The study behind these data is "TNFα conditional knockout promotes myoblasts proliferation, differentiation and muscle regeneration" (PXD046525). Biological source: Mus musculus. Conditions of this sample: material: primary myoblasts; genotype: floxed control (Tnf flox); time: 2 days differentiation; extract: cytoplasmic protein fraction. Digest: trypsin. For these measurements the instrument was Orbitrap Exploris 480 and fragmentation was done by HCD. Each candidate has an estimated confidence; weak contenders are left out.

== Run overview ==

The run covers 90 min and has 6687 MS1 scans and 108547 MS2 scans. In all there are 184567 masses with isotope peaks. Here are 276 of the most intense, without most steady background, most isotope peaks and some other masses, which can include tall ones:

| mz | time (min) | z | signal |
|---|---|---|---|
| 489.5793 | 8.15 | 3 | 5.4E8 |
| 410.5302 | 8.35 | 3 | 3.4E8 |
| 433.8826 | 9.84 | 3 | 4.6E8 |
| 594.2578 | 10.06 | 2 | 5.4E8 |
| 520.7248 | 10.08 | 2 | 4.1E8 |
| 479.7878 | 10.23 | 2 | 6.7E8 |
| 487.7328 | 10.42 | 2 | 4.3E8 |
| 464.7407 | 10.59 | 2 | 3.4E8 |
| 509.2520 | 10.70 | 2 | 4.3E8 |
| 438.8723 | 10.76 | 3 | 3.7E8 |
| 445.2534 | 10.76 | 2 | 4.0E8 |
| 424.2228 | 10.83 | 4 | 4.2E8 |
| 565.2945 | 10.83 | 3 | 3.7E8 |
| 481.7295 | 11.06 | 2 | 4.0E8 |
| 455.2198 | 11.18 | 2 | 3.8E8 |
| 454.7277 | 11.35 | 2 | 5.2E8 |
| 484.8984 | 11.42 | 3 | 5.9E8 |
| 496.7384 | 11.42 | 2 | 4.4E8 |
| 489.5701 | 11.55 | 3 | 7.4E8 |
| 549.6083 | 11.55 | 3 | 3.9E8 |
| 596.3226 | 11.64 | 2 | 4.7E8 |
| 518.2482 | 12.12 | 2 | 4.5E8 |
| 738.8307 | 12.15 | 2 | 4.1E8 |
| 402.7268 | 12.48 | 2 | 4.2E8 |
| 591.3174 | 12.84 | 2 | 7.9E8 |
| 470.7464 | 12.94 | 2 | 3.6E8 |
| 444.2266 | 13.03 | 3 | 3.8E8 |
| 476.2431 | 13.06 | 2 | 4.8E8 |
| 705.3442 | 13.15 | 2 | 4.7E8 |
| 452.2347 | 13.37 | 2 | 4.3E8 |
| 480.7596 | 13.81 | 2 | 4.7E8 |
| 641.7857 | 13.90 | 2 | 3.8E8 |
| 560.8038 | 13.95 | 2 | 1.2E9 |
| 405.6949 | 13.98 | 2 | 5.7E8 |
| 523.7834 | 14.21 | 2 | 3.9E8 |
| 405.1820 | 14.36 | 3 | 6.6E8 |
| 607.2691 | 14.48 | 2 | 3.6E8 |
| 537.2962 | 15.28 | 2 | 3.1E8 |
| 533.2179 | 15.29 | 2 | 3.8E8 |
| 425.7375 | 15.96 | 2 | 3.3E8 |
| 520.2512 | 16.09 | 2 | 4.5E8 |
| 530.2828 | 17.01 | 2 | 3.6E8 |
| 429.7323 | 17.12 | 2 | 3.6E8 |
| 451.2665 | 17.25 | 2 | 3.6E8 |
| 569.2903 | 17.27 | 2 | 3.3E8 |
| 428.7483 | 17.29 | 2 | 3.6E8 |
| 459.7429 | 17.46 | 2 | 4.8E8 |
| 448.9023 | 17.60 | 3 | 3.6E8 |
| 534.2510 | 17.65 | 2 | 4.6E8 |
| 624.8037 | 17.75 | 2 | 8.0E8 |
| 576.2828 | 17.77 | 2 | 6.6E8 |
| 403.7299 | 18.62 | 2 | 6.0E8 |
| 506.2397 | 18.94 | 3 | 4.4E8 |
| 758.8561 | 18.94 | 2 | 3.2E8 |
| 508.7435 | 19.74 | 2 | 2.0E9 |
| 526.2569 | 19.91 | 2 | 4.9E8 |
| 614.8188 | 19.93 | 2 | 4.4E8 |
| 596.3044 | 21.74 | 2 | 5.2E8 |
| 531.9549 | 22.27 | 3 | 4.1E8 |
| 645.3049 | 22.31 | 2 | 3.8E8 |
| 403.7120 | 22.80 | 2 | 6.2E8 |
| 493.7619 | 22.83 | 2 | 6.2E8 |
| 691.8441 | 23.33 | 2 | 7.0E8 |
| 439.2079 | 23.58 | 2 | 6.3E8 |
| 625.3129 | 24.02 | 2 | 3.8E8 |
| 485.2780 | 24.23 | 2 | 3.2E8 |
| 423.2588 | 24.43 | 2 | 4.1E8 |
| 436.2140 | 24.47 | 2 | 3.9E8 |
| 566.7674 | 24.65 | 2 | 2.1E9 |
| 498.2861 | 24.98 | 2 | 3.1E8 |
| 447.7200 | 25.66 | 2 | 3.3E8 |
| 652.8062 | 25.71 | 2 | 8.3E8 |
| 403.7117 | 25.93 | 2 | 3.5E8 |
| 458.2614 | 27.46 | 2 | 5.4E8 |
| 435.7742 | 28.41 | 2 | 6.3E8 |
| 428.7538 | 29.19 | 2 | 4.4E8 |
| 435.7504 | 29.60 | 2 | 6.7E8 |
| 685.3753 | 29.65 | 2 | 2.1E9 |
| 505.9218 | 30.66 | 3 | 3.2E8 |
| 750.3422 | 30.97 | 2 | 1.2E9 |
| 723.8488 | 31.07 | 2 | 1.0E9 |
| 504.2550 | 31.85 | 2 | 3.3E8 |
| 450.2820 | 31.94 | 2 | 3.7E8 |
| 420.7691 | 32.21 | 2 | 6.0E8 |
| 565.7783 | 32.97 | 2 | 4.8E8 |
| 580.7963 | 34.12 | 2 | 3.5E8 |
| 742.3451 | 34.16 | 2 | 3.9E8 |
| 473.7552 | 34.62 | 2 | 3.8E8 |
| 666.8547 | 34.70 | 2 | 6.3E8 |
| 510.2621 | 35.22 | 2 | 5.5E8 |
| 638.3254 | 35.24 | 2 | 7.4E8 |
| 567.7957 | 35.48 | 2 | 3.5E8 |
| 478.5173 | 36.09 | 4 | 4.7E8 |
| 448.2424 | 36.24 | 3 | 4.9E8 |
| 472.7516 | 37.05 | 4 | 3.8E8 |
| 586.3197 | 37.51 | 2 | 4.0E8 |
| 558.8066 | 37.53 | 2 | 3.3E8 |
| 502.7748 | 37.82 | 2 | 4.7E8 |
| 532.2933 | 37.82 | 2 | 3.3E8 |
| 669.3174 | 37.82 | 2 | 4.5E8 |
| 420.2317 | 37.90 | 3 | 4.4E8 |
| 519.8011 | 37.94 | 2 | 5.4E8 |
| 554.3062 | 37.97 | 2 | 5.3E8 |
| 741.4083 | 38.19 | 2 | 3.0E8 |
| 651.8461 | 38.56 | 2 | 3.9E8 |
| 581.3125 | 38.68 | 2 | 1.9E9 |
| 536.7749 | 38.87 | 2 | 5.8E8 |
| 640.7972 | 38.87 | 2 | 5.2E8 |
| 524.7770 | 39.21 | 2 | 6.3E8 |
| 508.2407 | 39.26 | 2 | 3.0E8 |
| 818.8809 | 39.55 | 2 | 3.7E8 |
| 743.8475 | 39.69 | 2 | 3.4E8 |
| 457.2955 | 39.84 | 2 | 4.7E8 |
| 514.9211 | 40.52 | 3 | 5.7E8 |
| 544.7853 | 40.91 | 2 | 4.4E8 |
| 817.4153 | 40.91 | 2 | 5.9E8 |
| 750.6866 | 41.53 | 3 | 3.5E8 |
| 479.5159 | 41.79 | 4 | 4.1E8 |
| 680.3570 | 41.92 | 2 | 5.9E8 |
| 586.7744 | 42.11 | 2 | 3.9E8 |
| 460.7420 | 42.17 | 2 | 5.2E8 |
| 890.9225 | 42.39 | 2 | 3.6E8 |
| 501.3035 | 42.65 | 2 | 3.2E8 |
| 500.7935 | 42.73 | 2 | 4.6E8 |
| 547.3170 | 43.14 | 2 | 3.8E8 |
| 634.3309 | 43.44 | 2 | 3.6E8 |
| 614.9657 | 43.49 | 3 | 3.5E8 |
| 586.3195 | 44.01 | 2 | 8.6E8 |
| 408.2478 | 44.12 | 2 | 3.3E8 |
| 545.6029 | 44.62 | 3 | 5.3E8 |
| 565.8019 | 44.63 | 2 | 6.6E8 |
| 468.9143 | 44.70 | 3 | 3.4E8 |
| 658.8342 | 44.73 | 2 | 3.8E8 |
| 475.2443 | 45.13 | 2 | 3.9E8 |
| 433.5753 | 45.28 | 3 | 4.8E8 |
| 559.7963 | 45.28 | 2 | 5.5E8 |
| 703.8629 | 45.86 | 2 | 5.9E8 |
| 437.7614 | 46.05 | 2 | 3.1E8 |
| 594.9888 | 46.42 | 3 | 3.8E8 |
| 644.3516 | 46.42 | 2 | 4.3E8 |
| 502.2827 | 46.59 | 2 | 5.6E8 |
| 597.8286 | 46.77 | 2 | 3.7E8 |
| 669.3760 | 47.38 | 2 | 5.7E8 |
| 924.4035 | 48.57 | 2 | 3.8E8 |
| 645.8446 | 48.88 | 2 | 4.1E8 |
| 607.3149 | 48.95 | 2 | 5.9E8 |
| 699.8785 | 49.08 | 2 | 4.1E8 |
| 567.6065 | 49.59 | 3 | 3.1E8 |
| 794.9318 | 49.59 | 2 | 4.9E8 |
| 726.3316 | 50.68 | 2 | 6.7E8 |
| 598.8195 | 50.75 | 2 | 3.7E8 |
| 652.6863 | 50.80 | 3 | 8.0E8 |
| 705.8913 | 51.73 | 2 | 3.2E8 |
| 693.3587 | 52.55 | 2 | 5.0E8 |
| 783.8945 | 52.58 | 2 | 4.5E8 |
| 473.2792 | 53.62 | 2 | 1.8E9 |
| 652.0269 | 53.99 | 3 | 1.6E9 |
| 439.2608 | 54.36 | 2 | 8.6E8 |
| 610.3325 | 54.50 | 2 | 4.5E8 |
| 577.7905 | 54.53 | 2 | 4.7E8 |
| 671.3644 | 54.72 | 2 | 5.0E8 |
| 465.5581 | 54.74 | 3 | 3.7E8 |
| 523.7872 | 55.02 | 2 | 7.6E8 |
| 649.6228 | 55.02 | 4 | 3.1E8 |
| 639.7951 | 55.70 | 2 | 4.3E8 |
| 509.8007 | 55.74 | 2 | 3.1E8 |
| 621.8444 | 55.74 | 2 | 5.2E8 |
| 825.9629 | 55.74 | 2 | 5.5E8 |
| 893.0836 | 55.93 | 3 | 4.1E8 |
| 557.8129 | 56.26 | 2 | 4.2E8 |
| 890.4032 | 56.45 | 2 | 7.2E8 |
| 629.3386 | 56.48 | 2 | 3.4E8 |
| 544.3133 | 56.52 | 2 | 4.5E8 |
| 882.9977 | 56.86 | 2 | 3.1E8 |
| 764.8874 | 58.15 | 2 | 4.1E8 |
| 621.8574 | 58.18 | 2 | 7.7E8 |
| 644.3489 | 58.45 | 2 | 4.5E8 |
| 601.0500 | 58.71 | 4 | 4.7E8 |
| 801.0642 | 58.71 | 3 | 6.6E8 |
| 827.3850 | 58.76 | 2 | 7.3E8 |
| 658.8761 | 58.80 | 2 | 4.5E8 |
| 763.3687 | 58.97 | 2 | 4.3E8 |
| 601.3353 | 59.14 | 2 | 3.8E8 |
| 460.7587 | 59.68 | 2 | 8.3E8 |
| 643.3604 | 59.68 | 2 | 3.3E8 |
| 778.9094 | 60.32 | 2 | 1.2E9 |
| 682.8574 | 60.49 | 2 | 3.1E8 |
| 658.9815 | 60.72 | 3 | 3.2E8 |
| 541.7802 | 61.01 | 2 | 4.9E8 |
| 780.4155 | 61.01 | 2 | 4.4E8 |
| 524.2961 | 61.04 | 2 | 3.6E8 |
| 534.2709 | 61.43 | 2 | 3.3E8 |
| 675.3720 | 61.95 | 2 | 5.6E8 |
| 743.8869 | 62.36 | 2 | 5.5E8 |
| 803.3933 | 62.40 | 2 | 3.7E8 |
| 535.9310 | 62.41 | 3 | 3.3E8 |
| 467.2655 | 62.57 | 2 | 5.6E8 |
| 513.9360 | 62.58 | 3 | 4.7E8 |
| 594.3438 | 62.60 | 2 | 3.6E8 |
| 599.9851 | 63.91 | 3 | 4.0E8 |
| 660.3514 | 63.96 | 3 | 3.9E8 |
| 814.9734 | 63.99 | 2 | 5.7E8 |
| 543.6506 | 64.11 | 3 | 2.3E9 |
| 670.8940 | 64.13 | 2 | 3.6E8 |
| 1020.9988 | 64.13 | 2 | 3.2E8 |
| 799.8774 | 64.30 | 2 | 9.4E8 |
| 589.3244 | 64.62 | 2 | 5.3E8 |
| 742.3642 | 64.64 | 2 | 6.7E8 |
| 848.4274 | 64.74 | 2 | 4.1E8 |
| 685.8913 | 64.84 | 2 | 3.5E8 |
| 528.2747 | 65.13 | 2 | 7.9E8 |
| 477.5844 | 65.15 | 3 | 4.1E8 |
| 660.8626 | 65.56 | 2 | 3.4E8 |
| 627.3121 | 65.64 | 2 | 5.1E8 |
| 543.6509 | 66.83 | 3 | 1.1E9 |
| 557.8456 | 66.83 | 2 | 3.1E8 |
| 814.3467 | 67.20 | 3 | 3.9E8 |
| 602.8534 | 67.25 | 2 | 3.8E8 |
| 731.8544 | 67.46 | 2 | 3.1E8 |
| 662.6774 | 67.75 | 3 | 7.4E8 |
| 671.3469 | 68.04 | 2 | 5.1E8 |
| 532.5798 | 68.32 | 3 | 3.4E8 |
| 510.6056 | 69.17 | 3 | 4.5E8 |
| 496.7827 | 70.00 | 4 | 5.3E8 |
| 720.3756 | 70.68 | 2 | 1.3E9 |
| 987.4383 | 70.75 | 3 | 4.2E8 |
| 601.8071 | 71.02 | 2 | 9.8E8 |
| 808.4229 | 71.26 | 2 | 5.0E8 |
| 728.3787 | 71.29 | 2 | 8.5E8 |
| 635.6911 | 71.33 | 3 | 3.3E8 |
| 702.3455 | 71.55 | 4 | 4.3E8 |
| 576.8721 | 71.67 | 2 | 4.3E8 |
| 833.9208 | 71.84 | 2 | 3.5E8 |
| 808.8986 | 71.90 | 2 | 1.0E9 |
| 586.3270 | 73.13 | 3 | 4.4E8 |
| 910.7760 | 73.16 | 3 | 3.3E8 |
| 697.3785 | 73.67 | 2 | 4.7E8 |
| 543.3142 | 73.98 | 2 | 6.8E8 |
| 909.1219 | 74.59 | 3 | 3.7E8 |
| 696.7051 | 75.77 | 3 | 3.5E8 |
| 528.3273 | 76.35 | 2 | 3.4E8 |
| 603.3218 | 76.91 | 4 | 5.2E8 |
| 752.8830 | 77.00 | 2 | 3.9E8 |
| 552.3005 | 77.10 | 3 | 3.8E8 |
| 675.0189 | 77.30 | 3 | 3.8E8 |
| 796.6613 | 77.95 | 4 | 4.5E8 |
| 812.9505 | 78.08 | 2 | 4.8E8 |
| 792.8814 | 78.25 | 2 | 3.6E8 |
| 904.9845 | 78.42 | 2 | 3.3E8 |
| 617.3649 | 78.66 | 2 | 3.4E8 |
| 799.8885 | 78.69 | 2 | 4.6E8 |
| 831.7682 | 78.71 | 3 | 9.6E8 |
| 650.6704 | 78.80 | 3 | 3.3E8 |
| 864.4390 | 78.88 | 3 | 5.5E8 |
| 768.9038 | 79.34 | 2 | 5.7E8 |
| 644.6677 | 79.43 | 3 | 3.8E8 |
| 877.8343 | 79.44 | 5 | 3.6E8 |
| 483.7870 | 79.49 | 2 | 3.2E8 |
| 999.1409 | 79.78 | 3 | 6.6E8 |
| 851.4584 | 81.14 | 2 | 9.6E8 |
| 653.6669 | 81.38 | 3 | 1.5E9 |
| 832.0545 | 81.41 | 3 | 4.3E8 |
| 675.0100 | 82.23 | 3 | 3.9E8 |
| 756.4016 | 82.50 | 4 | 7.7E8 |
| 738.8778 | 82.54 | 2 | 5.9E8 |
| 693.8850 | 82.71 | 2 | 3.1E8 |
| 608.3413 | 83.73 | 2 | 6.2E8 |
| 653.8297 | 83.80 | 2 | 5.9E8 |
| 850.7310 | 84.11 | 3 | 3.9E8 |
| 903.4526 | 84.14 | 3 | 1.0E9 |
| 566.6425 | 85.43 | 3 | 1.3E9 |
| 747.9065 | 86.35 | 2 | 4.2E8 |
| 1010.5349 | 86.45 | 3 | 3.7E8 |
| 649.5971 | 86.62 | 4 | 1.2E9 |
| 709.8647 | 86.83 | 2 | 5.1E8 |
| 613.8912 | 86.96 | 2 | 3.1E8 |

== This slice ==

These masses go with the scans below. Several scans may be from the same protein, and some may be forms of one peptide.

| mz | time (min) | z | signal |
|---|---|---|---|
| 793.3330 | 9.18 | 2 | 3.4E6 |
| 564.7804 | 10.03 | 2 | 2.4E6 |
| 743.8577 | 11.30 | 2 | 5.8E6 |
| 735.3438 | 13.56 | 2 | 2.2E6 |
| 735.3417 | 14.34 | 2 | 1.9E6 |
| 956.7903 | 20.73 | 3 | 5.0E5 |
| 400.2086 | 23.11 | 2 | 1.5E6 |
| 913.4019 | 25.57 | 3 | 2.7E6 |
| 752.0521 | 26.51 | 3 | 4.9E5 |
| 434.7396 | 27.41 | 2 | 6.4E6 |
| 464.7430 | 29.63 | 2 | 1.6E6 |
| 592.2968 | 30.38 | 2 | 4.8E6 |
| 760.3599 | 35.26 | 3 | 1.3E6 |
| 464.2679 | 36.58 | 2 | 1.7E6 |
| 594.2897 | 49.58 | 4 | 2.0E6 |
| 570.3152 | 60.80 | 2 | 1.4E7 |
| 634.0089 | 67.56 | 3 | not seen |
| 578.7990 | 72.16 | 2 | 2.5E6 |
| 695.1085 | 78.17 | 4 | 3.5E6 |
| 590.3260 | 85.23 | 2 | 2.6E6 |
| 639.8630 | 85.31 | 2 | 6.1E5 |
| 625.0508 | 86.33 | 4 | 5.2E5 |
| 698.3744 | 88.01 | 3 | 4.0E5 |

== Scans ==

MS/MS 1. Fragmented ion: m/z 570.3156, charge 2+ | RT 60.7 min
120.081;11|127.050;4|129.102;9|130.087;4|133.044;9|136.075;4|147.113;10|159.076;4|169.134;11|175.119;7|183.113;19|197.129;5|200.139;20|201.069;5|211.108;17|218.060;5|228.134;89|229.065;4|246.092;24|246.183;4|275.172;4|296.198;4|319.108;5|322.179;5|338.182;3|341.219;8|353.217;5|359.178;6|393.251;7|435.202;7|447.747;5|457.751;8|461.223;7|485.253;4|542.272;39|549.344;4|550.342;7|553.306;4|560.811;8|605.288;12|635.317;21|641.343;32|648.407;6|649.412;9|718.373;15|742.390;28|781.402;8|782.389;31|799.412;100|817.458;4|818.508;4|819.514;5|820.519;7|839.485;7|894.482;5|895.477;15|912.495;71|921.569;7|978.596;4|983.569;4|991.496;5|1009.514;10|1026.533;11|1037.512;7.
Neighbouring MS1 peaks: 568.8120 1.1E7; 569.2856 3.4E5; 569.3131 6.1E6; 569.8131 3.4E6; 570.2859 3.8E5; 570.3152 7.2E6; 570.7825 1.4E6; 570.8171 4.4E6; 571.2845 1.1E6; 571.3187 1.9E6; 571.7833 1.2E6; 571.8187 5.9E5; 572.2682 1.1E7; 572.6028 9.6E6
Identified fragments:
799.412  y7
228.134  b2
912.495  y8
542.272  y4
641.343  y5
782.389  y7-17
742.390  y6
200.139  a2
211.108  b2-17
895.477  y8-17
120.081  immonium F
1026.533  y9
1009.514  y9-17
341.219  b3
781.402  y7-18
175.119  y1
447.747  y8-18(2+)
894.482  y8-18
485.253  y3
136.075  immonium Y
159.076  internal GT
338.182  y2
ID: LNLGTVGFYR
Chance of being right: 99%
Next best: none
Probably mixed in: C[Carbamidomethyl]GTGIVGVFVK/2 at m/z 568.81, with y1 147.113, b2 218.060, y2 246.183, b3 319.108, y3 393.251, y5 549.344, y6 648.407

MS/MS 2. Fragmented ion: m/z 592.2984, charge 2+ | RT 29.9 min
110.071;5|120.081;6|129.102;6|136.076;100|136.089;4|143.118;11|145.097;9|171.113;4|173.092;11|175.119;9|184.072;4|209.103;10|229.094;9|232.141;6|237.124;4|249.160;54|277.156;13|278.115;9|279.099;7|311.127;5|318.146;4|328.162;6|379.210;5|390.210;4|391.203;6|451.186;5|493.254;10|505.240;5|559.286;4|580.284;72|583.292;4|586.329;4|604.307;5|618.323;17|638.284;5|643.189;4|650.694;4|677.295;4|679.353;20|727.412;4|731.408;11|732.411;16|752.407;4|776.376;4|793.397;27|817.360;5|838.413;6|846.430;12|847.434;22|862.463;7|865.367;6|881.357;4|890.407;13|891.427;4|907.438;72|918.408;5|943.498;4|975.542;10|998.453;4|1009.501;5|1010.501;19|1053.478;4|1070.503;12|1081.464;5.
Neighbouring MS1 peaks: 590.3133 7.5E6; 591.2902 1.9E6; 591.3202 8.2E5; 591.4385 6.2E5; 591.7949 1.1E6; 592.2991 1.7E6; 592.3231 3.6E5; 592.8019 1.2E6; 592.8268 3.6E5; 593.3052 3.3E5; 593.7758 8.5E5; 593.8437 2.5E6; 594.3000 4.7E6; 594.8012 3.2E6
Identified fragments:
136.076  immonium Y
907.438  y8
580.284  y5
249.160  a2
793.397  y7
679.353  y6
277.156  b2
890.407  y8-17
1070.503  y9
493.254  y4
278.115  internal YN
175.119  y1
229.094  internal NN
391.203  b3
120.081  immonium F
328.162  internal NNV
232.141  y2
505.240  b4
379.210  y3
604.307  b5
1053.478  y9-17
776.376  y7-17
583.292  p-18(2+)
ID: LYNNVSNFGR
Chance of being right: 99%
Next best: none

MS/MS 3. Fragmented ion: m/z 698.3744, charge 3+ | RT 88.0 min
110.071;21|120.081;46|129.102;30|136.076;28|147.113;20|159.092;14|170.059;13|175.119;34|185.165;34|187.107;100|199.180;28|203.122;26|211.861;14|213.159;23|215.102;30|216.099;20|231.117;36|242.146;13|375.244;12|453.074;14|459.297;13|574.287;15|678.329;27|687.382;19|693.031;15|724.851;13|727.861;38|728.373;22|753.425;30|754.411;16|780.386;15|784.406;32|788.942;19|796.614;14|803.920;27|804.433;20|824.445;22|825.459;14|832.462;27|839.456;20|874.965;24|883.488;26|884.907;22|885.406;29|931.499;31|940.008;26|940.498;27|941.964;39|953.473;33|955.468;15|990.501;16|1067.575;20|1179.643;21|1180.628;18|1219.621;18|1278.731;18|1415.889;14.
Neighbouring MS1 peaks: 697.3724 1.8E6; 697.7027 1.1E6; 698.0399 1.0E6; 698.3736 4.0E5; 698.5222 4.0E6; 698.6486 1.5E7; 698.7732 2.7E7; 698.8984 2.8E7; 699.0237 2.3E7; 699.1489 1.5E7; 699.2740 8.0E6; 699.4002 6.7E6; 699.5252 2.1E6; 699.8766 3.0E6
Identified fragments:
187.107  a2
175.119  y1
953.473  y8
931.499  y17-17(2+)
753.425  y13(2+)
215.102  b2
832.462  y15(2+)
940.008  y17(2+)
824.445  y7
110.071  immonium H
1179.643  y10
687.382  y6
788.942  y14(2+)
1278.731  y11
574.287  y5
ID: DVNTSAVQVLIEHIGNLDR
Chance of being right: 99%
Next best: none

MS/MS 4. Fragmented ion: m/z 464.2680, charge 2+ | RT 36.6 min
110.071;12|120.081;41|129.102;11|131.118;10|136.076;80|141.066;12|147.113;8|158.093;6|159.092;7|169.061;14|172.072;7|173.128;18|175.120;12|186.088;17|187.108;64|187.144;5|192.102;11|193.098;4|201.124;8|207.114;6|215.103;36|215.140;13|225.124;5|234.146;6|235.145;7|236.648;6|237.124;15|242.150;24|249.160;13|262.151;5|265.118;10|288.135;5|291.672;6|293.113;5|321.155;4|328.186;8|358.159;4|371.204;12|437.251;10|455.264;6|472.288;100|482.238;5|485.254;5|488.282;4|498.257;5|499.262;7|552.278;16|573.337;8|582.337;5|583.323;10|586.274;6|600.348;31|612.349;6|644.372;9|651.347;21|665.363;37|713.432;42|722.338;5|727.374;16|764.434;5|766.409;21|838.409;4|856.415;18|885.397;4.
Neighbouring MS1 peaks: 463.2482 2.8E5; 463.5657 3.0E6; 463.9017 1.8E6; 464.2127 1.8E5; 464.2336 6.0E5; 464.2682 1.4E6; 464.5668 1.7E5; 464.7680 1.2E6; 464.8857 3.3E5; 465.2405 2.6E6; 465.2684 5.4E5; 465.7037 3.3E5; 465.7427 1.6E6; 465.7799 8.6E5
Identified fragments:
472.288  y4
187.108  a2
713.432  y6
215.103  b2
600.348  y5
175.120  y1
583.323  y5-17
328.186  b3
291.672  y5-18(2+)
158.093  y1-17
455.264  p-18(2+)
236.648  y4(2+)
262.151  y2
582.337  y5-18
ID: DVLQPLSR
Chance of being right: 99%
Next best: none
Probably mixed in: ANFSLEDIQHSK/3 at m/z 463.57, with y1 147.113, b2 186.088, y2 234.146, y3 371.204, y4 499.262, y5 612.349, y6 727.374, y7 856.415

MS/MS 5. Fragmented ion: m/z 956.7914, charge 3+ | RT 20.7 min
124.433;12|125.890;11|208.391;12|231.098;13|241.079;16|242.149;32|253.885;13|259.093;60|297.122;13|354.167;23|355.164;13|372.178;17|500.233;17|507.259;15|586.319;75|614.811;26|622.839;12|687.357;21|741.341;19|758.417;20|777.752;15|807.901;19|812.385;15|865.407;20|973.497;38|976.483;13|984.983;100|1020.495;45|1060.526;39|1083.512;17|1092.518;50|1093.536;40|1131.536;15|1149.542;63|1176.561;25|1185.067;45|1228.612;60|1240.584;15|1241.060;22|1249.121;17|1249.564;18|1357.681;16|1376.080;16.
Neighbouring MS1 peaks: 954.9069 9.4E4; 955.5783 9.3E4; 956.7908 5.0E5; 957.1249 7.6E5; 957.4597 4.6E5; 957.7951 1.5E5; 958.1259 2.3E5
Identified fragments:
984.983  y21(2+)
586.319  y6
1149.542  y25(2+)
1228.612  y14
259.093  b2
1092.518  y24(2+)
1185.067  y26(2+)
1020.495  y22(2+)
1060.526  y12
973.497  y11
242.149  internal LQ
614.811  y14(2+)
1176.561  y26-17(2+)
354.167  b3-18
687.357  y7
758.417  y8
865.407  y18(2+)
807.901  y17(2+)
372.178  b3
1083.512  y24-18(2+)
500.233  b4
1357.681  y15
241.079  b2-18
1240.584  y27-17(2+)
355.164  internal PAAD
231.098  a2
ID: EELQANGSAPAADKEEPASGSAATPAAAEK
Chance of being right: 99%
Next best: none

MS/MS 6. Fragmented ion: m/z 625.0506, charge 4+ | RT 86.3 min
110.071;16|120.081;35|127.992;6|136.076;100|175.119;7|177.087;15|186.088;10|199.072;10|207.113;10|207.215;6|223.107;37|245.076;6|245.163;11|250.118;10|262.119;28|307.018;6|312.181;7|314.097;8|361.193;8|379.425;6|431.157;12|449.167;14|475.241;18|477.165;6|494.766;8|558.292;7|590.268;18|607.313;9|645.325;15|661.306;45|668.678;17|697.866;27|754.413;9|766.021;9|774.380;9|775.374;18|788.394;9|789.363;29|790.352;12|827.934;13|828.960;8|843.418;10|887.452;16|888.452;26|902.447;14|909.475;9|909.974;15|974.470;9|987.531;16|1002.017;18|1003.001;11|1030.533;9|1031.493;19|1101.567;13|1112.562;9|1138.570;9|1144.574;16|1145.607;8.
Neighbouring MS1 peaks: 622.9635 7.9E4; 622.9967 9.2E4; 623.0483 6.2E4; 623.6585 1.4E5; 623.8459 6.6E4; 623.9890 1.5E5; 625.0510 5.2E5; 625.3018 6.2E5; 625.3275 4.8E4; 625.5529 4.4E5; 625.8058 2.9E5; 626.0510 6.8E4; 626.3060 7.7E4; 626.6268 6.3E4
Identified fragments:
136.076  immonium Y
661.306  y5
120.081  immonium F
789.363  y6
697.866  y11(2+)
1031.493  y8
475.241  y3
590.268  y4
1002.017  y16(2+)
110.071  immonium H
1144.574  y9
909.974  y14(2+) M+1
902.447  y7
827.934  y13(2+)
186.088  internal AN
754.413  y12(2+)
909.475  y14(2+)
314.097  b3-18
175.119  y1
312.181  y2
245.076  b2
477.165  b4-18
ID: EDSYANYFIHLLEIQADYHR
Chance of being right: 99%
Next best: none

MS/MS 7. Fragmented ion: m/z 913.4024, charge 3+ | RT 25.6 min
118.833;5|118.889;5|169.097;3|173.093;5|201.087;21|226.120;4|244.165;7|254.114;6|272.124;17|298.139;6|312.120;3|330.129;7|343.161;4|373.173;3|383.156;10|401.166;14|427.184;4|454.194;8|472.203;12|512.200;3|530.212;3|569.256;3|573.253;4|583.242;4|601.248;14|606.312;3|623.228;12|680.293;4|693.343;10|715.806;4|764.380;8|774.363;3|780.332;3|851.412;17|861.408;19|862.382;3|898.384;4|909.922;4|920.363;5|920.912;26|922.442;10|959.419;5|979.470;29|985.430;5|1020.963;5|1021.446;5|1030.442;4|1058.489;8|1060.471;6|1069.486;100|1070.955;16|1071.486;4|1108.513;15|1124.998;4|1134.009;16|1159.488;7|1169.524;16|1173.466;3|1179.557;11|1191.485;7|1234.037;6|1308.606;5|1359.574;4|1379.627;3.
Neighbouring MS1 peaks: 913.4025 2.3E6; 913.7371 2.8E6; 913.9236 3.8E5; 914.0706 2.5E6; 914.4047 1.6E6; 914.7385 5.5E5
Identified fragments:
1069.486  y23(2+)
979.470  y11
201.087  b2
861.408  y19(2+)
851.412  y9
272.124  b3
1134.009  y24(2+)
1169.524  y25(2+)
1108.513  y12
401.166  b4
601.248  b6
472.203  b5
1179.557  y13
693.343  y7
383.156  b4-18
922.442  y10
764.380  y8
454.194  b5-18
244.165  y2
1191.485  b12
330.129  internal EAE
1060.471  y23-18(2+)
1234.037  y26(2+)
254.114  b3-18
298.139  internal AEP
920.363  b9
173.093  a2
985.430  y21(2+)
1020.963  y22(2+)
1308.606  y14
909.922  y20(2+)
583.242  b6-18
427.184  internal EAEP
1124.998  y24-18(2+)
1359.574  b14
343.161  internal AAEA
573.253  a6
680.293  b7-18
1173.466  b12-18
606.312  y6
1379.627  y15
774.363  y17(2+)
312.120  internal EAE-18
569.256  internal PAAEAE
169.097  internal PA
373.173  a4
ID: EAAEAEPAEPSSPAAEAEGASASSTSSPK with a sodium ion in place of a proton (+21.982 Da) (unlocalised)
Chance of being right: 90%
Next best: none

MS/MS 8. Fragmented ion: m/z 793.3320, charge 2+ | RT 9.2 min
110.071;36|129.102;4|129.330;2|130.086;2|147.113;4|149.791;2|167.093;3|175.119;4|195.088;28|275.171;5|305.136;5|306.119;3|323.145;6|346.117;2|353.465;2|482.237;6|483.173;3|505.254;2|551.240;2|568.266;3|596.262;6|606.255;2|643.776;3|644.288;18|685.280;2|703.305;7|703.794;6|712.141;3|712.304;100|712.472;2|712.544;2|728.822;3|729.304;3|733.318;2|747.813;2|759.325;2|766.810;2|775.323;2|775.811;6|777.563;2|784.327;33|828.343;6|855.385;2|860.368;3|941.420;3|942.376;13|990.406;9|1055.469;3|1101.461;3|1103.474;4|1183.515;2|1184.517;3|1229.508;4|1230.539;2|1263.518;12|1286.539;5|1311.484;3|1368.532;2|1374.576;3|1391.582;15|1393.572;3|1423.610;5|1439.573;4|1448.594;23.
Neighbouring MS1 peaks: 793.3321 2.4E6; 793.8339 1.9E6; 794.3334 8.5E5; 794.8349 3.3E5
Identified fragments:
784.327  p-18(2+)
275.171  y3
129.102  y1-18
147.113  y1
1439.573  b16
1311.484  b14
728.822  y16(2+)
1055.469  y11
1184.517  y13 M+1
1368.532  b15
1183.515  y13
855.385  y9
130.086  y1-17
ID: ESGEGAEAEGATAEGAK, carrying a sodium ion in place of a proton (+21.982 Da) at an undetermined site
Chance of being right: 35%
Next best: none

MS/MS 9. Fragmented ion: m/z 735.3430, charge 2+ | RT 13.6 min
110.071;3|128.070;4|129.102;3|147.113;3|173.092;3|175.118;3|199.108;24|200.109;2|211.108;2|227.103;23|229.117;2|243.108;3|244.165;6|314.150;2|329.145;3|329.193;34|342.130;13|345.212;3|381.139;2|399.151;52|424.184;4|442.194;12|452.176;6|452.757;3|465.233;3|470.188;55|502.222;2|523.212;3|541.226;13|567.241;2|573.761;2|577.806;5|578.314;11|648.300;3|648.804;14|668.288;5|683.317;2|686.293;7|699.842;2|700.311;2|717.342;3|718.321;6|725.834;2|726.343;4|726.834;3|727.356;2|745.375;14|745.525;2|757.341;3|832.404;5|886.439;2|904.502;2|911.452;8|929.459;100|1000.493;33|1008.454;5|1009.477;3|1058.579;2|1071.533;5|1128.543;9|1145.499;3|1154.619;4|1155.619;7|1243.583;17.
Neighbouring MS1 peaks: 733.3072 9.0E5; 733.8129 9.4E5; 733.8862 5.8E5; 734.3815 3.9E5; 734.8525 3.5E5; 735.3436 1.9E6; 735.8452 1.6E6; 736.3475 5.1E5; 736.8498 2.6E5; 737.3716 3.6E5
Identified fragments:
929.459  y9
470.188  b5
399.151  b4
1000.493  y10
199.108  a2
227.103  b2
1243.583  y13
745.375  y7
541.226  b6
342.130  b3
442.194  a5
911.452  y9-18
452.176  b5-18
244.165  y2
832.404  y8
1071.533  y11
726.343  p-18(2+)
345.212  y3
726.834  p-17(2+)
523.212  b6-18
147.113  y1
129.102  y1-18
465.233  y9(2+)
727.356  y7-18
381.139  b4-18
ID: [Delta:H(2)C(2)]-AEDGAAPSPSSETPK
Chance of being right: 85%
Next best: none

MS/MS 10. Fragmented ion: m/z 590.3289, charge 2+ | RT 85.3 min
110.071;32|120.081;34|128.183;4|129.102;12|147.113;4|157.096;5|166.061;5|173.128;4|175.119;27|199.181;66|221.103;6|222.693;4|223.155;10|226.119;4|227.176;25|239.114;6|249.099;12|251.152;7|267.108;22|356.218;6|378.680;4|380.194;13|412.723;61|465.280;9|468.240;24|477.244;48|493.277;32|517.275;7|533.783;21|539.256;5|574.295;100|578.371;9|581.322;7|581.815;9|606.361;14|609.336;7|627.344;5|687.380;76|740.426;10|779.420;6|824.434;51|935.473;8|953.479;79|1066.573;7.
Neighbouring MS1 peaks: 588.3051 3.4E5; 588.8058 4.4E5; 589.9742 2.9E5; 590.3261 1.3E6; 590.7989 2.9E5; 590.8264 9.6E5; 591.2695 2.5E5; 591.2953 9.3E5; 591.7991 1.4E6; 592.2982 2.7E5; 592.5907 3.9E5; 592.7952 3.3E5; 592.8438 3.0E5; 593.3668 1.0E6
Against scan 3, this peptide measures about 913.46 Da lighter. Recurring here: that scan's y1, y5, y6, y7 and y8.
Identified fragments:
574.295  y5
953.479  y8
687.380  y6
199.181  a2
412.723  y7(2+)
824.434  y7
477.244  y8(2+)
110.071  immonium H
493.277  b4
175.119  y1
227.176  b2
468.240  y8-18(2+)
267.108  internal EH
533.783  y9(2+)
606.361  b5
380.194  internal IEH
249.099  internal EH-18
223.155  internal HI-28
578.371  a5
581.815  p-17(2+)
465.280  a4
935.473  y8-18
581.322  p-18(2+)
1066.573  y9
517.275  y4
251.152  internal HI
239.114  internal EH-28
356.218  b3
ID: LIEHIGNLDR
Chance of being right: 99%
Next best: none

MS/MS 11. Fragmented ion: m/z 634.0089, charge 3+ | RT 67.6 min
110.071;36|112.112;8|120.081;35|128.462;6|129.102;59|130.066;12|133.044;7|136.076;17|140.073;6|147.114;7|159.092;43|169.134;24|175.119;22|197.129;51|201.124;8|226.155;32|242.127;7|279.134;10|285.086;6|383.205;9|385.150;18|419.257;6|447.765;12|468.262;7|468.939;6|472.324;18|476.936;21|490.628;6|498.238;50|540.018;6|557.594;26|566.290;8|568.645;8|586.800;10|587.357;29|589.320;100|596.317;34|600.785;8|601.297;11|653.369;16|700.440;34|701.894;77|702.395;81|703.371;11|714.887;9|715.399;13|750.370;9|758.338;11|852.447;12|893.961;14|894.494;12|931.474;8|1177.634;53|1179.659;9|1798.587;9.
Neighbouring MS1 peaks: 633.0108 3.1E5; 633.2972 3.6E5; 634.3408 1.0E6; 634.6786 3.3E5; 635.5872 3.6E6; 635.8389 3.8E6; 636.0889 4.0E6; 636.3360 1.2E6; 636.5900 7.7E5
Identified fragments:
589.320  y11(2+)
702.395  y13(2+) M+1
701.894  y13(2+)
1177.634  y11
197.129  b2
498.238  b4
159.092  immonium W
110.071  immonium H
700.440  y6
226.155  internal PK
587.357  y5
169.134  a2
175.119  y1
472.324  y4
653.369  y12(2+)
447.765  y8(2+)
852.447  y15(2+)
383.205  b3
750.370  b14(2+)
566.290  internal PKPGEG
112.112  a1
419.257  y7(2+)
ID: [Delta:H(2)C(2)]-LGWDPKPGEGHLDALLR
Chance of being right: 75%
Next best: none

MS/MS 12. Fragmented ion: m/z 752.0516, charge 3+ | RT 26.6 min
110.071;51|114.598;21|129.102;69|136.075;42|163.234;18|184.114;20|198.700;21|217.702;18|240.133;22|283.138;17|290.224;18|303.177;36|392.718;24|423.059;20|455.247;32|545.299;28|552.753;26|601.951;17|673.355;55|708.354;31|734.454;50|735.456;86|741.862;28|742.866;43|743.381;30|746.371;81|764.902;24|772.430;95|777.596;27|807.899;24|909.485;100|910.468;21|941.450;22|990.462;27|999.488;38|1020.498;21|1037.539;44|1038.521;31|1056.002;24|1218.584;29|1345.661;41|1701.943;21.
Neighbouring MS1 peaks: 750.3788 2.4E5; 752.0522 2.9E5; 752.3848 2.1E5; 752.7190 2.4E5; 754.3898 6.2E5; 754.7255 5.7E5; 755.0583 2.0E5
Identified fragments:
909.485  y7
772.430  y6
746.371  p-17(3+)
673.355  y5
110.071  immonium H
1037.539  y8
136.075  immonium Y
1345.661  b11
999.488  y16(2+)
303.177  y2
455.247  y7(2+)
545.299  y4
741.862  b12(2+)
552.753  b9(2+)
240.133  b2-17
941.450  b8
ID: KQQQQEGNYLQHVQLEQR
Chance of being right: 99%
Next best: none

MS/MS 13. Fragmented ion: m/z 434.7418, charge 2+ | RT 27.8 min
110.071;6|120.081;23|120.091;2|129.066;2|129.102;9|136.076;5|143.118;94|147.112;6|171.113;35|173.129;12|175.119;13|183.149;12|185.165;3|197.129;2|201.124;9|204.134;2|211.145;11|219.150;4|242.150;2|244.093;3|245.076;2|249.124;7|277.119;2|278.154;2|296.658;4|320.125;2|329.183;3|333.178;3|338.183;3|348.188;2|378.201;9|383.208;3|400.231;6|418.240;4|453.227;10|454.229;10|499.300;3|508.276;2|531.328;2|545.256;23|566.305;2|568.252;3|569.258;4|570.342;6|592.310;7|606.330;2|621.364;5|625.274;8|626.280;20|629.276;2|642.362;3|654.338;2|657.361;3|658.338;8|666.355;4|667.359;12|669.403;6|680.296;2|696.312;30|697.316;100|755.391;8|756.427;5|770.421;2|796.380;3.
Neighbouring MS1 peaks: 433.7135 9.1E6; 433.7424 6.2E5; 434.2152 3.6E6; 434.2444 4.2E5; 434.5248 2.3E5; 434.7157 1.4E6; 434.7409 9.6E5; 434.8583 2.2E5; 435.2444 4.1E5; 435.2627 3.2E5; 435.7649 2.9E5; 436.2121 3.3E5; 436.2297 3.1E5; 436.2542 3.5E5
Identified fragments:
545.256  y5
183.149  a2
211.145  b2
378.201  y7(2+)
129.102  y1-18
658.338  y6
755.391  y7
147.112  y1
333.178  y3
204.134  y2
ID: LPLPDEGK
Chance of being right: 90%
Next best: none

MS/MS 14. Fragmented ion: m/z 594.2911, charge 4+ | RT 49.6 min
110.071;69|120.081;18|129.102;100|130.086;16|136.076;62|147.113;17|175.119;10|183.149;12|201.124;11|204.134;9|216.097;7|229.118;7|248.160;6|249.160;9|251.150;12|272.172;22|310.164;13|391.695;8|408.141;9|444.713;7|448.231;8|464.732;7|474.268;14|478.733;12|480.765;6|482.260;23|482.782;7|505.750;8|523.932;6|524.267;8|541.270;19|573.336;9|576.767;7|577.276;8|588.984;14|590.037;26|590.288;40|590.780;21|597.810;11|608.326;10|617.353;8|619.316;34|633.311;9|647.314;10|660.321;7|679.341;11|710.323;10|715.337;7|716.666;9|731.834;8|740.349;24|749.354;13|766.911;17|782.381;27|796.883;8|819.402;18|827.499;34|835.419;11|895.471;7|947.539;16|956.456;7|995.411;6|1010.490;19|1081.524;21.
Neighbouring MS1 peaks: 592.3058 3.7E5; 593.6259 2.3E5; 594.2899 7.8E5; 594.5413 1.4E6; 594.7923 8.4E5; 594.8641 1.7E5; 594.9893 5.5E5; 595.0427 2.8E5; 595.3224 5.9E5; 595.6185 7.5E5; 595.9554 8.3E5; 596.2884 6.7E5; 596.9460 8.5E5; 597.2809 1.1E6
Identified fragments:
129.102  y1-18
110.071  immonium H
136.076  immonium Y
590.288  p-17(4+) M+1
619.316  y5
782.381  y6
590.037  p-17(4+)
740.349  b12(2+)
482.260  y4
1081.524  y9
590.780  b9(2+)
1010.490  y8
541.270  y9(2+)
120.081  immonium F
147.113  y1
130.086  y1-17
310.164  y5(2+)
749.354  y18(3+)
679.341  y11(2+)
597.810  y10(2+)
201.124  internal VE-28
647.314  b10(2+)
408.141  internal DEY
731.834  b12-17(2+)
505.750  y8(2+)
796.883  b13(2+)
448.231  y7(2+)
577.276  y14(3+)
391.695  y6(2+)
895.471  y7
444.713  b7(2+)
229.118  internal VE
248.160  y2
ID: KVEQC[Carbamidomethyl]KDEYLADLYHFSTK
Chance of being right: 99%
Next best: none

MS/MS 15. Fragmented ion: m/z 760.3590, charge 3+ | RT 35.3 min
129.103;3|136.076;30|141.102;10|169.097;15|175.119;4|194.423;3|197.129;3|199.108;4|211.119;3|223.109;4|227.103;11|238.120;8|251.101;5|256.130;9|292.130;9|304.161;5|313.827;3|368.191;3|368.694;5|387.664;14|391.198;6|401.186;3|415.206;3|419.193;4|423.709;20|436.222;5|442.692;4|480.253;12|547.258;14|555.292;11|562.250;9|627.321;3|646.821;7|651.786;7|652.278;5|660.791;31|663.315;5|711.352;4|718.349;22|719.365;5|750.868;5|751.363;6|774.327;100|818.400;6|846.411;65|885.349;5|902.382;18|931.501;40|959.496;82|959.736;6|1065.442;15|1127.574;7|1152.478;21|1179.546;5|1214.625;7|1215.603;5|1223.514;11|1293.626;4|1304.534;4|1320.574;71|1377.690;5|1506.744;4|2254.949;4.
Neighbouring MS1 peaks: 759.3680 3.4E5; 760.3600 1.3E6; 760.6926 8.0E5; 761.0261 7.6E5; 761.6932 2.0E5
Identified fragments:
774.327  y6
959.496  b8
1320.574  y11
846.411  b7
931.501  a8
660.791  y11(2+)
136.076  immonium Y
718.349  b6
1152.478  y9
423.709  b7(2+)
902.382  y7
1065.442  y8
169.097  internal PA
387.664  y6(2+)
480.253  b8(2+)
227.103  internal PE
555.292  b5
1223.514  y10
141.102  internal PA-28
562.250  y4
256.130  internal PAS
292.130  internal YQ
238.120  internal PAS-18
1127.574  b10
651.786  y11-18(2+)
1214.625  b11
652.278  y11-17(2+)
436.222  b4-18
885.349  y7-17
304.161  y2
1377.690  b12
251.101  internal SY
223.109  internal SY-28
199.108  internal PE-28
442.692  y7-18(2+)
419.193  internal PASY
175.119  y1
211.119  b2-17
ID: ARPETYQIPASYQPDEEER
Chance of being right: 99%
Next best: none

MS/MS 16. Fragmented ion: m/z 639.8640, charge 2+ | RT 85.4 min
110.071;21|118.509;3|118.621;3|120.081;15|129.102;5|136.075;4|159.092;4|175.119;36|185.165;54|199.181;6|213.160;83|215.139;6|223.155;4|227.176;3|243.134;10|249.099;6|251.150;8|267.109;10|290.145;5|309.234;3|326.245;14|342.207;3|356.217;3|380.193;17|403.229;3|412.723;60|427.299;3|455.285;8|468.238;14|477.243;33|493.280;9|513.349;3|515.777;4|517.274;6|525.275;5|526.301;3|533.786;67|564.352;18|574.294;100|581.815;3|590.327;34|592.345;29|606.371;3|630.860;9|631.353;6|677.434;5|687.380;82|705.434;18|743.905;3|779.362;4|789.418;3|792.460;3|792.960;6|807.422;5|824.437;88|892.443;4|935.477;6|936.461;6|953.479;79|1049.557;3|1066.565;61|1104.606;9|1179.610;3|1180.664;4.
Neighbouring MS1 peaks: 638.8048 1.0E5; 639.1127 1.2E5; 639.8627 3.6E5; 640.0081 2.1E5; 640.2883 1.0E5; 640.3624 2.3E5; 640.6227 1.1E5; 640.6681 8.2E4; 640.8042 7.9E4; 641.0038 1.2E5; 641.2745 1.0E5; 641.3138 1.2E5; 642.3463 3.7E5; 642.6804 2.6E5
Compared with scan 10, the neutral mass is about 99.07 Da heavier. Shared peaks include that scan's y5, y6, y7, y7(2+), y8, y8(2+), y9 and y9(2+). Moved by the same mass: that scan's b2 to 326.245 (b3 here), b3 to 455.285 (b4 here), b4 to 592.345 (b5 here), b5 to 705.434 (b6 here).
Identified fragments:
574.294  y5
824.437  y7
213.160  b2
687.380  y6
953.479  y8
533.786  y9(2+)
1066.565  y9
412.723  y7(2+)
185.165  a2
175.119  y1
590.327  y10(2+)
477.243  y8(2+)
592.345  b5
110.071  immonium H
564.352  a5
705.434  b6
380.193  internal IEH
468.238  y8-18(2+)
326.245  b3
243.134  internal IE
267.109  internal EH
493.280  internal LIEH
630.860  p-18(2+)
1104.606  b10
251.150  internal HI
455.285  b4
517.274  y4
249.099  internal EH-18
631.353  p-17(2+)
936.461  y8-17
935.477  y8-18
215.139  internal IE-28
199.181  internal LI-28
677.434  a6
290.145  y2
525.275  y9-17(2+)
223.155  internal HI-28
581.815  y10-17(2+)
227.176  internal LI
356.217  internal LIE
403.229  y3
ID: VLIEHIGNLDR
Chance of being right: 99%
Next best: none

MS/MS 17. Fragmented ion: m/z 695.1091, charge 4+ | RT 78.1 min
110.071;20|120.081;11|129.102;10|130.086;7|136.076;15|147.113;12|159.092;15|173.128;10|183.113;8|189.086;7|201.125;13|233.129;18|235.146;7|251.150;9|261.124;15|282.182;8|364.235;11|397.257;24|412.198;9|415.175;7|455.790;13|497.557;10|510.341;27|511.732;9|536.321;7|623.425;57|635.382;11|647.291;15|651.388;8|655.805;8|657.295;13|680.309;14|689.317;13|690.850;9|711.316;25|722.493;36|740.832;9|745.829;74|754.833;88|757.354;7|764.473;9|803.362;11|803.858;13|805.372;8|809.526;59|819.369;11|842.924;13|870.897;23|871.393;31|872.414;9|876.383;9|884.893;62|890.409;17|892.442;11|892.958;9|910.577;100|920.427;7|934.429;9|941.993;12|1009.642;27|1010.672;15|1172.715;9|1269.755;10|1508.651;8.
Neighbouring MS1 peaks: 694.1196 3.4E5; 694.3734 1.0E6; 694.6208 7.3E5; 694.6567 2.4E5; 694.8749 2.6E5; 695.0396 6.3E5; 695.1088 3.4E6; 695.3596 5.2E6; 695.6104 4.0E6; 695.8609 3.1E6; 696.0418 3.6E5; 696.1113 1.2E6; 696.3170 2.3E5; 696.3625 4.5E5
Identified fragments:
910.577  y8
754.833  b13(2+)
745.829  b13-18(2+)
884.893  b15(2+)
809.526  y7
623.425  y5
722.493  y6
1009.642  y9
510.341  y4
711.316  b12(2+)
397.257  y3
110.071  immonium H
233.129  internal PY-28
261.124  internal PY
136.076  immonium Y
159.092  immonium W
647.291  b11(2+)
803.858  b14(2+) M+1
201.125  internal VT
455.790  y8(2+)
147.113  y1
635.382  y11(2+)
364.235  internal ILH
803.362  b14(2+)
1269.755  y11
129.102  y1-18
173.128  internal VT-28
934.429  b16(2+)
876.383  b15-17(2+)
251.150  internal LH
412.198  internal PWQ
1172.715  y10
511.732  b8(2+)
690.850  p-17(4+)
1508.651  b13
183.113  internal VT-18
189.086  internal TS
130.086  y1-17
ID: MPWQNVEHVGDQSPYVTSVILHIK
Chance of being right: 99%
Next best: none

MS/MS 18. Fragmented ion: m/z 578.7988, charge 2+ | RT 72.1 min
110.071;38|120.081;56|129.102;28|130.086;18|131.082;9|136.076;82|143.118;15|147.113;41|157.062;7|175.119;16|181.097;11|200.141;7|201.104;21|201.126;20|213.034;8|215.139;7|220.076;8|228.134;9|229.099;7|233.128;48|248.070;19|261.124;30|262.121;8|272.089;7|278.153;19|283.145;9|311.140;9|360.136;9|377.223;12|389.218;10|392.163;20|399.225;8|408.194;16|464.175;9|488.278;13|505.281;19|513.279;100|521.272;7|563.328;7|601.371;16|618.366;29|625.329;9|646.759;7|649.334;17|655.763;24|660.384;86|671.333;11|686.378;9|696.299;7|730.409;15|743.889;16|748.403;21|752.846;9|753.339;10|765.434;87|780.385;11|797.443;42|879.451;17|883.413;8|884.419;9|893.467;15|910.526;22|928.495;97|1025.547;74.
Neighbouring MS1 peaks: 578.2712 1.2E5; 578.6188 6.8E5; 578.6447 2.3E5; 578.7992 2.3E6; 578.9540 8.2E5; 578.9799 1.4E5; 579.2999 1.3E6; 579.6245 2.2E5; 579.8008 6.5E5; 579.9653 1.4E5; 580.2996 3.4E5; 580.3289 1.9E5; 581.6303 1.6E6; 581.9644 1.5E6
Identified fragments:
513.279  y8(2+)
928.495  y7
765.434  y6
136.076  immonium Y
1025.547  y8
120.081  immonium F
147.113  y1
261.124  y2-17
618.366  y5
129.102  y1-18
748.403  y6-17
201.104  a2
392.163  b3
505.281  y4
278.153  y2
130.086  y1-17
649.334  internal PYFIQ
879.451  b7
408.194  internal PYF
377.223  y3
780.385  b6
389.218  internal FIQ
283.145  internal YF-28
228.134  internal QV
311.140  internal YF
229.099  b2
200.141  internal QV-28
ID: MPYFIQVMK
Chance of being right: 99%
Next best: none

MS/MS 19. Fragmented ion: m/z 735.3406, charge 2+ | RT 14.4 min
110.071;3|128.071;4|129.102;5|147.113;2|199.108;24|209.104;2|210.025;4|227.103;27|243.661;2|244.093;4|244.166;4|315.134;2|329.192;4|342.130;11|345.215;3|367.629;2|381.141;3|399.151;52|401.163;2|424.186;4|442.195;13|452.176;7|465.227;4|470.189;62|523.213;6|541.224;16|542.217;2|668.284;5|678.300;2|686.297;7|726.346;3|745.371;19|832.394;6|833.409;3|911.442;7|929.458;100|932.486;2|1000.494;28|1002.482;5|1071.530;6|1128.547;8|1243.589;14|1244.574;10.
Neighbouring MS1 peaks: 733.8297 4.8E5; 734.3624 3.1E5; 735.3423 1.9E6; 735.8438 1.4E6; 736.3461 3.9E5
Same precursor as scan 9. Shared peaks include scan 9's y3, y7, y8, y9, y9(2+), y10, y11 and y13.
Identified fragments:
929.458  y9
470.189  b5
399.151  b4
1000.494  y10
227.103  b2
199.108  a2
745.371  y7
541.224  b6
1243.589  y13
442.195  a5
342.130  b3
1128.547  y12
911.442  y9-18
452.176  b5-18
1071.530  y11
832.394  y8
523.213  b6-18
129.102  y1-18
244.166  y2
465.227  y9(2+)
244.093  internal DGA
381.141  b4-18
345.215  y3
147.113  y1
678.300  y14-17(2+)
ID: [Delta:H(2)C(2)]-AEDGAAPSPSSETPK
Chance of being right: 80%
Next best: none

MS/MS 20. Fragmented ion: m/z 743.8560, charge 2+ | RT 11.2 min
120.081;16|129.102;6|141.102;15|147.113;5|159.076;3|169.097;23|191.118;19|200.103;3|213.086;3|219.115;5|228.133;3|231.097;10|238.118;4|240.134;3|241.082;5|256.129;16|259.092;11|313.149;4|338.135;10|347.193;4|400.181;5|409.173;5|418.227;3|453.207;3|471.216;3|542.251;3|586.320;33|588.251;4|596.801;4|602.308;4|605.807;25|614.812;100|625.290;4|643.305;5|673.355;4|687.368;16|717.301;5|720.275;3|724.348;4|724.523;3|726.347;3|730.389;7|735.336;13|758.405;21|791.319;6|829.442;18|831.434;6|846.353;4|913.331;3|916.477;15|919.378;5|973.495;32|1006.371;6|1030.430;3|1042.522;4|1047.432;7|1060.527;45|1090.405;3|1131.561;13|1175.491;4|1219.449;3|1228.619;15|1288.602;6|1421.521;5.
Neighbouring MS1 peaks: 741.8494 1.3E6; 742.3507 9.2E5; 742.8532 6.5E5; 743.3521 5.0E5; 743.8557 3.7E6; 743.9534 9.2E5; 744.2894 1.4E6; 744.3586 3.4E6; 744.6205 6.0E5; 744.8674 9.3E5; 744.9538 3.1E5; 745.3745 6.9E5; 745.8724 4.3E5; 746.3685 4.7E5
Relative to scan 5, this peptide measures about 1381.65 Da lighter. Shared peaks include that scan's b2, y6, y7, y8, y11, y12, y14 and y14(2+).
Identified fragments:
614.812  y14(2+)
1060.527  y12
586.320  y6
973.495  y11
605.807  y14-18(2+)
169.097  internal PA
758.405  y8
829.442  y9
687.368  y7
256.129  internal PAS
916.477  y10
1228.619  y14
141.102  internal PA-28
1131.561  y13
735.336  p-17(2+)
259.092  b2
338.135  b3-18
231.097  a2
129.102  y1-18
409.173  b4-18
241.082  b2-18
147.113  y1
400.181  internal PASGS
238.118  internal PAS-18
347.193  y3
1042.522  y12-18
313.149  internal PASG
418.227  y4
471.216  internal PASGSA
240.134  internal PAA
159.076  internal AS
ID: EEPASGSAATPAAAEK
Chance of being right: 99%
Next best: none

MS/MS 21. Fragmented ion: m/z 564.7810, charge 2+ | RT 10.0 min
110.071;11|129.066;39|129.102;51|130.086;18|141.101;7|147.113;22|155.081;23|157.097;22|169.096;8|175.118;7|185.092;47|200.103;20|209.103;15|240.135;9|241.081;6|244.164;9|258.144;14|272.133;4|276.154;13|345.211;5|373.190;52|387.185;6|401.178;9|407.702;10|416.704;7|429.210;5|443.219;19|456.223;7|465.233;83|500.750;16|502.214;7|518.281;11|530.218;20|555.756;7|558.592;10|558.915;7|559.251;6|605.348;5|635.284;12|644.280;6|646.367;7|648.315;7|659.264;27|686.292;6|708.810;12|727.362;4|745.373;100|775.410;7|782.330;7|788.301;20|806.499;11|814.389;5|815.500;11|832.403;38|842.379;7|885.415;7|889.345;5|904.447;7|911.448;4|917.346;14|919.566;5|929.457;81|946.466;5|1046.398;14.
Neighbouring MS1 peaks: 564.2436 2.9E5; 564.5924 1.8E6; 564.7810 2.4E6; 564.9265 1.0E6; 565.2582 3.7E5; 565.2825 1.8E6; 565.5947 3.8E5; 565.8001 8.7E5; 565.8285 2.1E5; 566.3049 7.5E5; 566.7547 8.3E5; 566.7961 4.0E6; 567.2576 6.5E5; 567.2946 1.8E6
Relative to scan 9, this peptide measures about 341.12 Da lighter. Shared peaks include that scan's y1, y2, y3, y7, y8, y9 and y9(2+). Moved by the same mass: scan 9's b5 to 129.066 (b2 here), b6 to 200.103 (b3 here).
Identified fragments:
745.373  y7
465.233  y9(2+)
929.457  y9
373.190  y7(2+)
129.102  y1-18
185.092  internal PS
129.066  b2
832.403  y8
157.097  internal PS-28
147.113  y1
200.103  b3
130.086  y1-17
500.750  y10(2+)
407.702  y8-18(2+)
240.135  internal AAP
244.164  y2
169.096  internal AP
416.704  y8(2+)
502.214  internal PSSET
648.315  y6
141.101  internal AP-28
456.223  y9-18(2+)
814.389  y8-18
345.211  y3
727.362  y7-18
911.448  y9-18
ID: GAAPSPSSETPK
Chance of being right: 99%
Next best: none

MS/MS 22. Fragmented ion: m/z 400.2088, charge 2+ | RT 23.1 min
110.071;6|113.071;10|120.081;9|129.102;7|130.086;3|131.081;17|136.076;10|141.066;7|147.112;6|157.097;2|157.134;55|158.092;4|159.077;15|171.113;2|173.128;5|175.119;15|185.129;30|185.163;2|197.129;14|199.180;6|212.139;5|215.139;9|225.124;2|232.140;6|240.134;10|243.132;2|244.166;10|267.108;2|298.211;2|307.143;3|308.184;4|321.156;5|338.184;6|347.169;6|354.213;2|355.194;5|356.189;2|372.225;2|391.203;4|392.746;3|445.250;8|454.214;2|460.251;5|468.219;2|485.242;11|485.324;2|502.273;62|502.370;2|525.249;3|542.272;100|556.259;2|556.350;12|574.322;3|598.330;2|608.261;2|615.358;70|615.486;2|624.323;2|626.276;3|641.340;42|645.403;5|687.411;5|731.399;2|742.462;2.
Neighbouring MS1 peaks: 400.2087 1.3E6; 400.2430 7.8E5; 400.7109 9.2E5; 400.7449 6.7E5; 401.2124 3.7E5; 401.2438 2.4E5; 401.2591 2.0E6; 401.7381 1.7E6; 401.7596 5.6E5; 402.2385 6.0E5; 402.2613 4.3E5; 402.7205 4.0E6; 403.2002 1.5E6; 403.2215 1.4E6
Against scan 1, this peptide measures about 340.21 Da lighter. Recurring here: scan 1's y1, y2, y4 and y5.
Identified fragments:
542.272  y4
641.340  y5
131.081  a2
175.119  y1
159.077  b2
136.076  immonium Y
240.134  b3-18
120.081  immonium F
141.066  b2-18
338.184  y2
321.156  y2-17
158.092  y1-17
391.203  p-18(2+)
525.249  y4-17
ID: GTVGFYR
Chance of being right: 99%
Next best: none

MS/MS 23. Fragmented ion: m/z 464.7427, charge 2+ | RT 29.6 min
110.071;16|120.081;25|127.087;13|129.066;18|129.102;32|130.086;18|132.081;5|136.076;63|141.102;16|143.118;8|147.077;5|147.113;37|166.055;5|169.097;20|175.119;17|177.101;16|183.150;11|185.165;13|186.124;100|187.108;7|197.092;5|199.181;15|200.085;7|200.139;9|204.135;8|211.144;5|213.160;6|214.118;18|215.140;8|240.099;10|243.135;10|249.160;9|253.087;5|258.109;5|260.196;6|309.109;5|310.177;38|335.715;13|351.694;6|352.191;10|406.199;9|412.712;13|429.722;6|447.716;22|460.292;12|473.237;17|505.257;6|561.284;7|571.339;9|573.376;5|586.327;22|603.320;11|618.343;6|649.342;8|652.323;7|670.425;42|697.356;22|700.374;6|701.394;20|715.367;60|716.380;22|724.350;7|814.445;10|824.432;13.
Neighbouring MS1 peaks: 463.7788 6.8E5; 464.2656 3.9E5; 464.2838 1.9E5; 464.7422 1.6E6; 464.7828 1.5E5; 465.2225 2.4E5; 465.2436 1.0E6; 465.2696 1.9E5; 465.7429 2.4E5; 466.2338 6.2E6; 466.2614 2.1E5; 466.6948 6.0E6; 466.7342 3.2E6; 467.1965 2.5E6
Identified fragments:
186.124  a2
136.076  immonium Y
715.367  y5
310.177  y2
147.113  y1
129.102  y1-18
697.356  y5-18
586.327  y4
214.118  b2
130.086  y1-17
473.237  y3
243.135  internal EL
814.445  y6
406.199  internal ELY
215.140  internal EL-28
197.092  b2-17
ID: NVELYYK
Chance of being right: 99%
Next best: none

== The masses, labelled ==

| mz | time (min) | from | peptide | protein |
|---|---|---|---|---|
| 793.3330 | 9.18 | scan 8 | ESGEGAEAEGATAEGAK plus a sodium ion in place of a proton (+21.982 Da), site not determined (only a guess) | Marcks, if the peptide is right |
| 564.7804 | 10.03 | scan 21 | GAAPSPSSETPK | Marcks |
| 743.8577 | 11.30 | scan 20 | EEPASGSAATPAAAEK | Marcks |
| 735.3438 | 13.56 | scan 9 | [Delta:H(2)C(2)]-AEDGAAPSPSSETPK | Marcks |
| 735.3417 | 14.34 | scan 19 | [Delta:H(2)C(2)]-AEDGAAPSPSSETPK (uncertain) | Marcks, if the peptide is right |
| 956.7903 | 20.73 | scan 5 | EELQANGSAPAADKEEPASGSAATPAAAEK | Marcks |
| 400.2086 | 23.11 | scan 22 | GTVGFYR | Npepps |
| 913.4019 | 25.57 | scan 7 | EAAEAEPAEPSSPAAEAEGASASSTSSPK and a sodium ion in place of a proton (+21.982 Da), position not fixed by the fragments | Marcks |
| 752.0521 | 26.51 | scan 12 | KQQQQEGNYLQHVQLEQR | Rbck1 |
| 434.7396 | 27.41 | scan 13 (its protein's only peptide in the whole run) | LPLPDEGK | Ptpn21 (rests on one peptide) |
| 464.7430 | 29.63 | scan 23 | NVELYYK | Cltc |
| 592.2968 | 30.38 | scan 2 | LYNNVSNFGR | Cltc |
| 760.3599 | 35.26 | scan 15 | ARPETYQIPASYQPDEEER | Rbck1 |
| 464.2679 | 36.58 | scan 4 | DVLQPLSR | Sh3bp1 |
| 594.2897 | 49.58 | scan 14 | KVEQC[Carbamidomethyl]KDEYLADLYHFSTK | Sh3bp1 |
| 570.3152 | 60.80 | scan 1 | LNLGTVGFYR | Npepps |
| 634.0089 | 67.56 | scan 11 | [Delta:H(2)C(2)]-LGWDPKPGEGHLDALLR (uncertain) | Npepps, if the peptide is right |
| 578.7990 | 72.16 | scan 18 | MPYFIQVMK | Cltc |
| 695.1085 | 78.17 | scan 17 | MPWQNVEHVGDQSPYVTSVILHIK | Vps53 |
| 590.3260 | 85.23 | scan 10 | LIEHIGNLDR | Cltc |
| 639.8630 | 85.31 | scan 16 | VLIEHIGNLDR | Cltc |
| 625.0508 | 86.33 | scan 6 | EDSYANYFIHLLEIQADYHR | Sh3bp1 |
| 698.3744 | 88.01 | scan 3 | DVNTSAVQVLIEHIGNLDR | Cltc |

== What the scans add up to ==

- Scans 1 and 22: 2 peptides of Puromycin-sensitive aminopeptidase (Npepps, Q11011). These scans cover residues 582-591 of its 920 residues. Scan 11 may belong here too.
- Scans 2, 3, 10, 16, 18 and 23: 6 peptides of Clathrin heavy chain 1 (Cltc, Q68FD5). These scans cover residues 1076-1094, 1217-1226, 1400-1406 and 1596-1604 of its 1675 residues.
- Scans 4, 6 and 14: 3 peptides of SH3 domain-binding protein 1 (Sh3bp1, P55194). These scans cover residues 122-129 and 201-239 of its 680 residues.
- Scans 5, 7, 9, 20 and 21: 5 peptides of Myristoylated alanine-rich C-kinase substrate (Marcks, P26645). These scans cover residues 56-85 and 102-145 of its 309 residues. Scans 8 and 19 may belong here too.
- Scans 12 and 15: 2 peptides of RanBP-type and C3HC4-type zinc finger-containing protein 1 (Rbck1, Q9WUB0). These scans cover residues 217-235 and 252-269 of its 508 residues.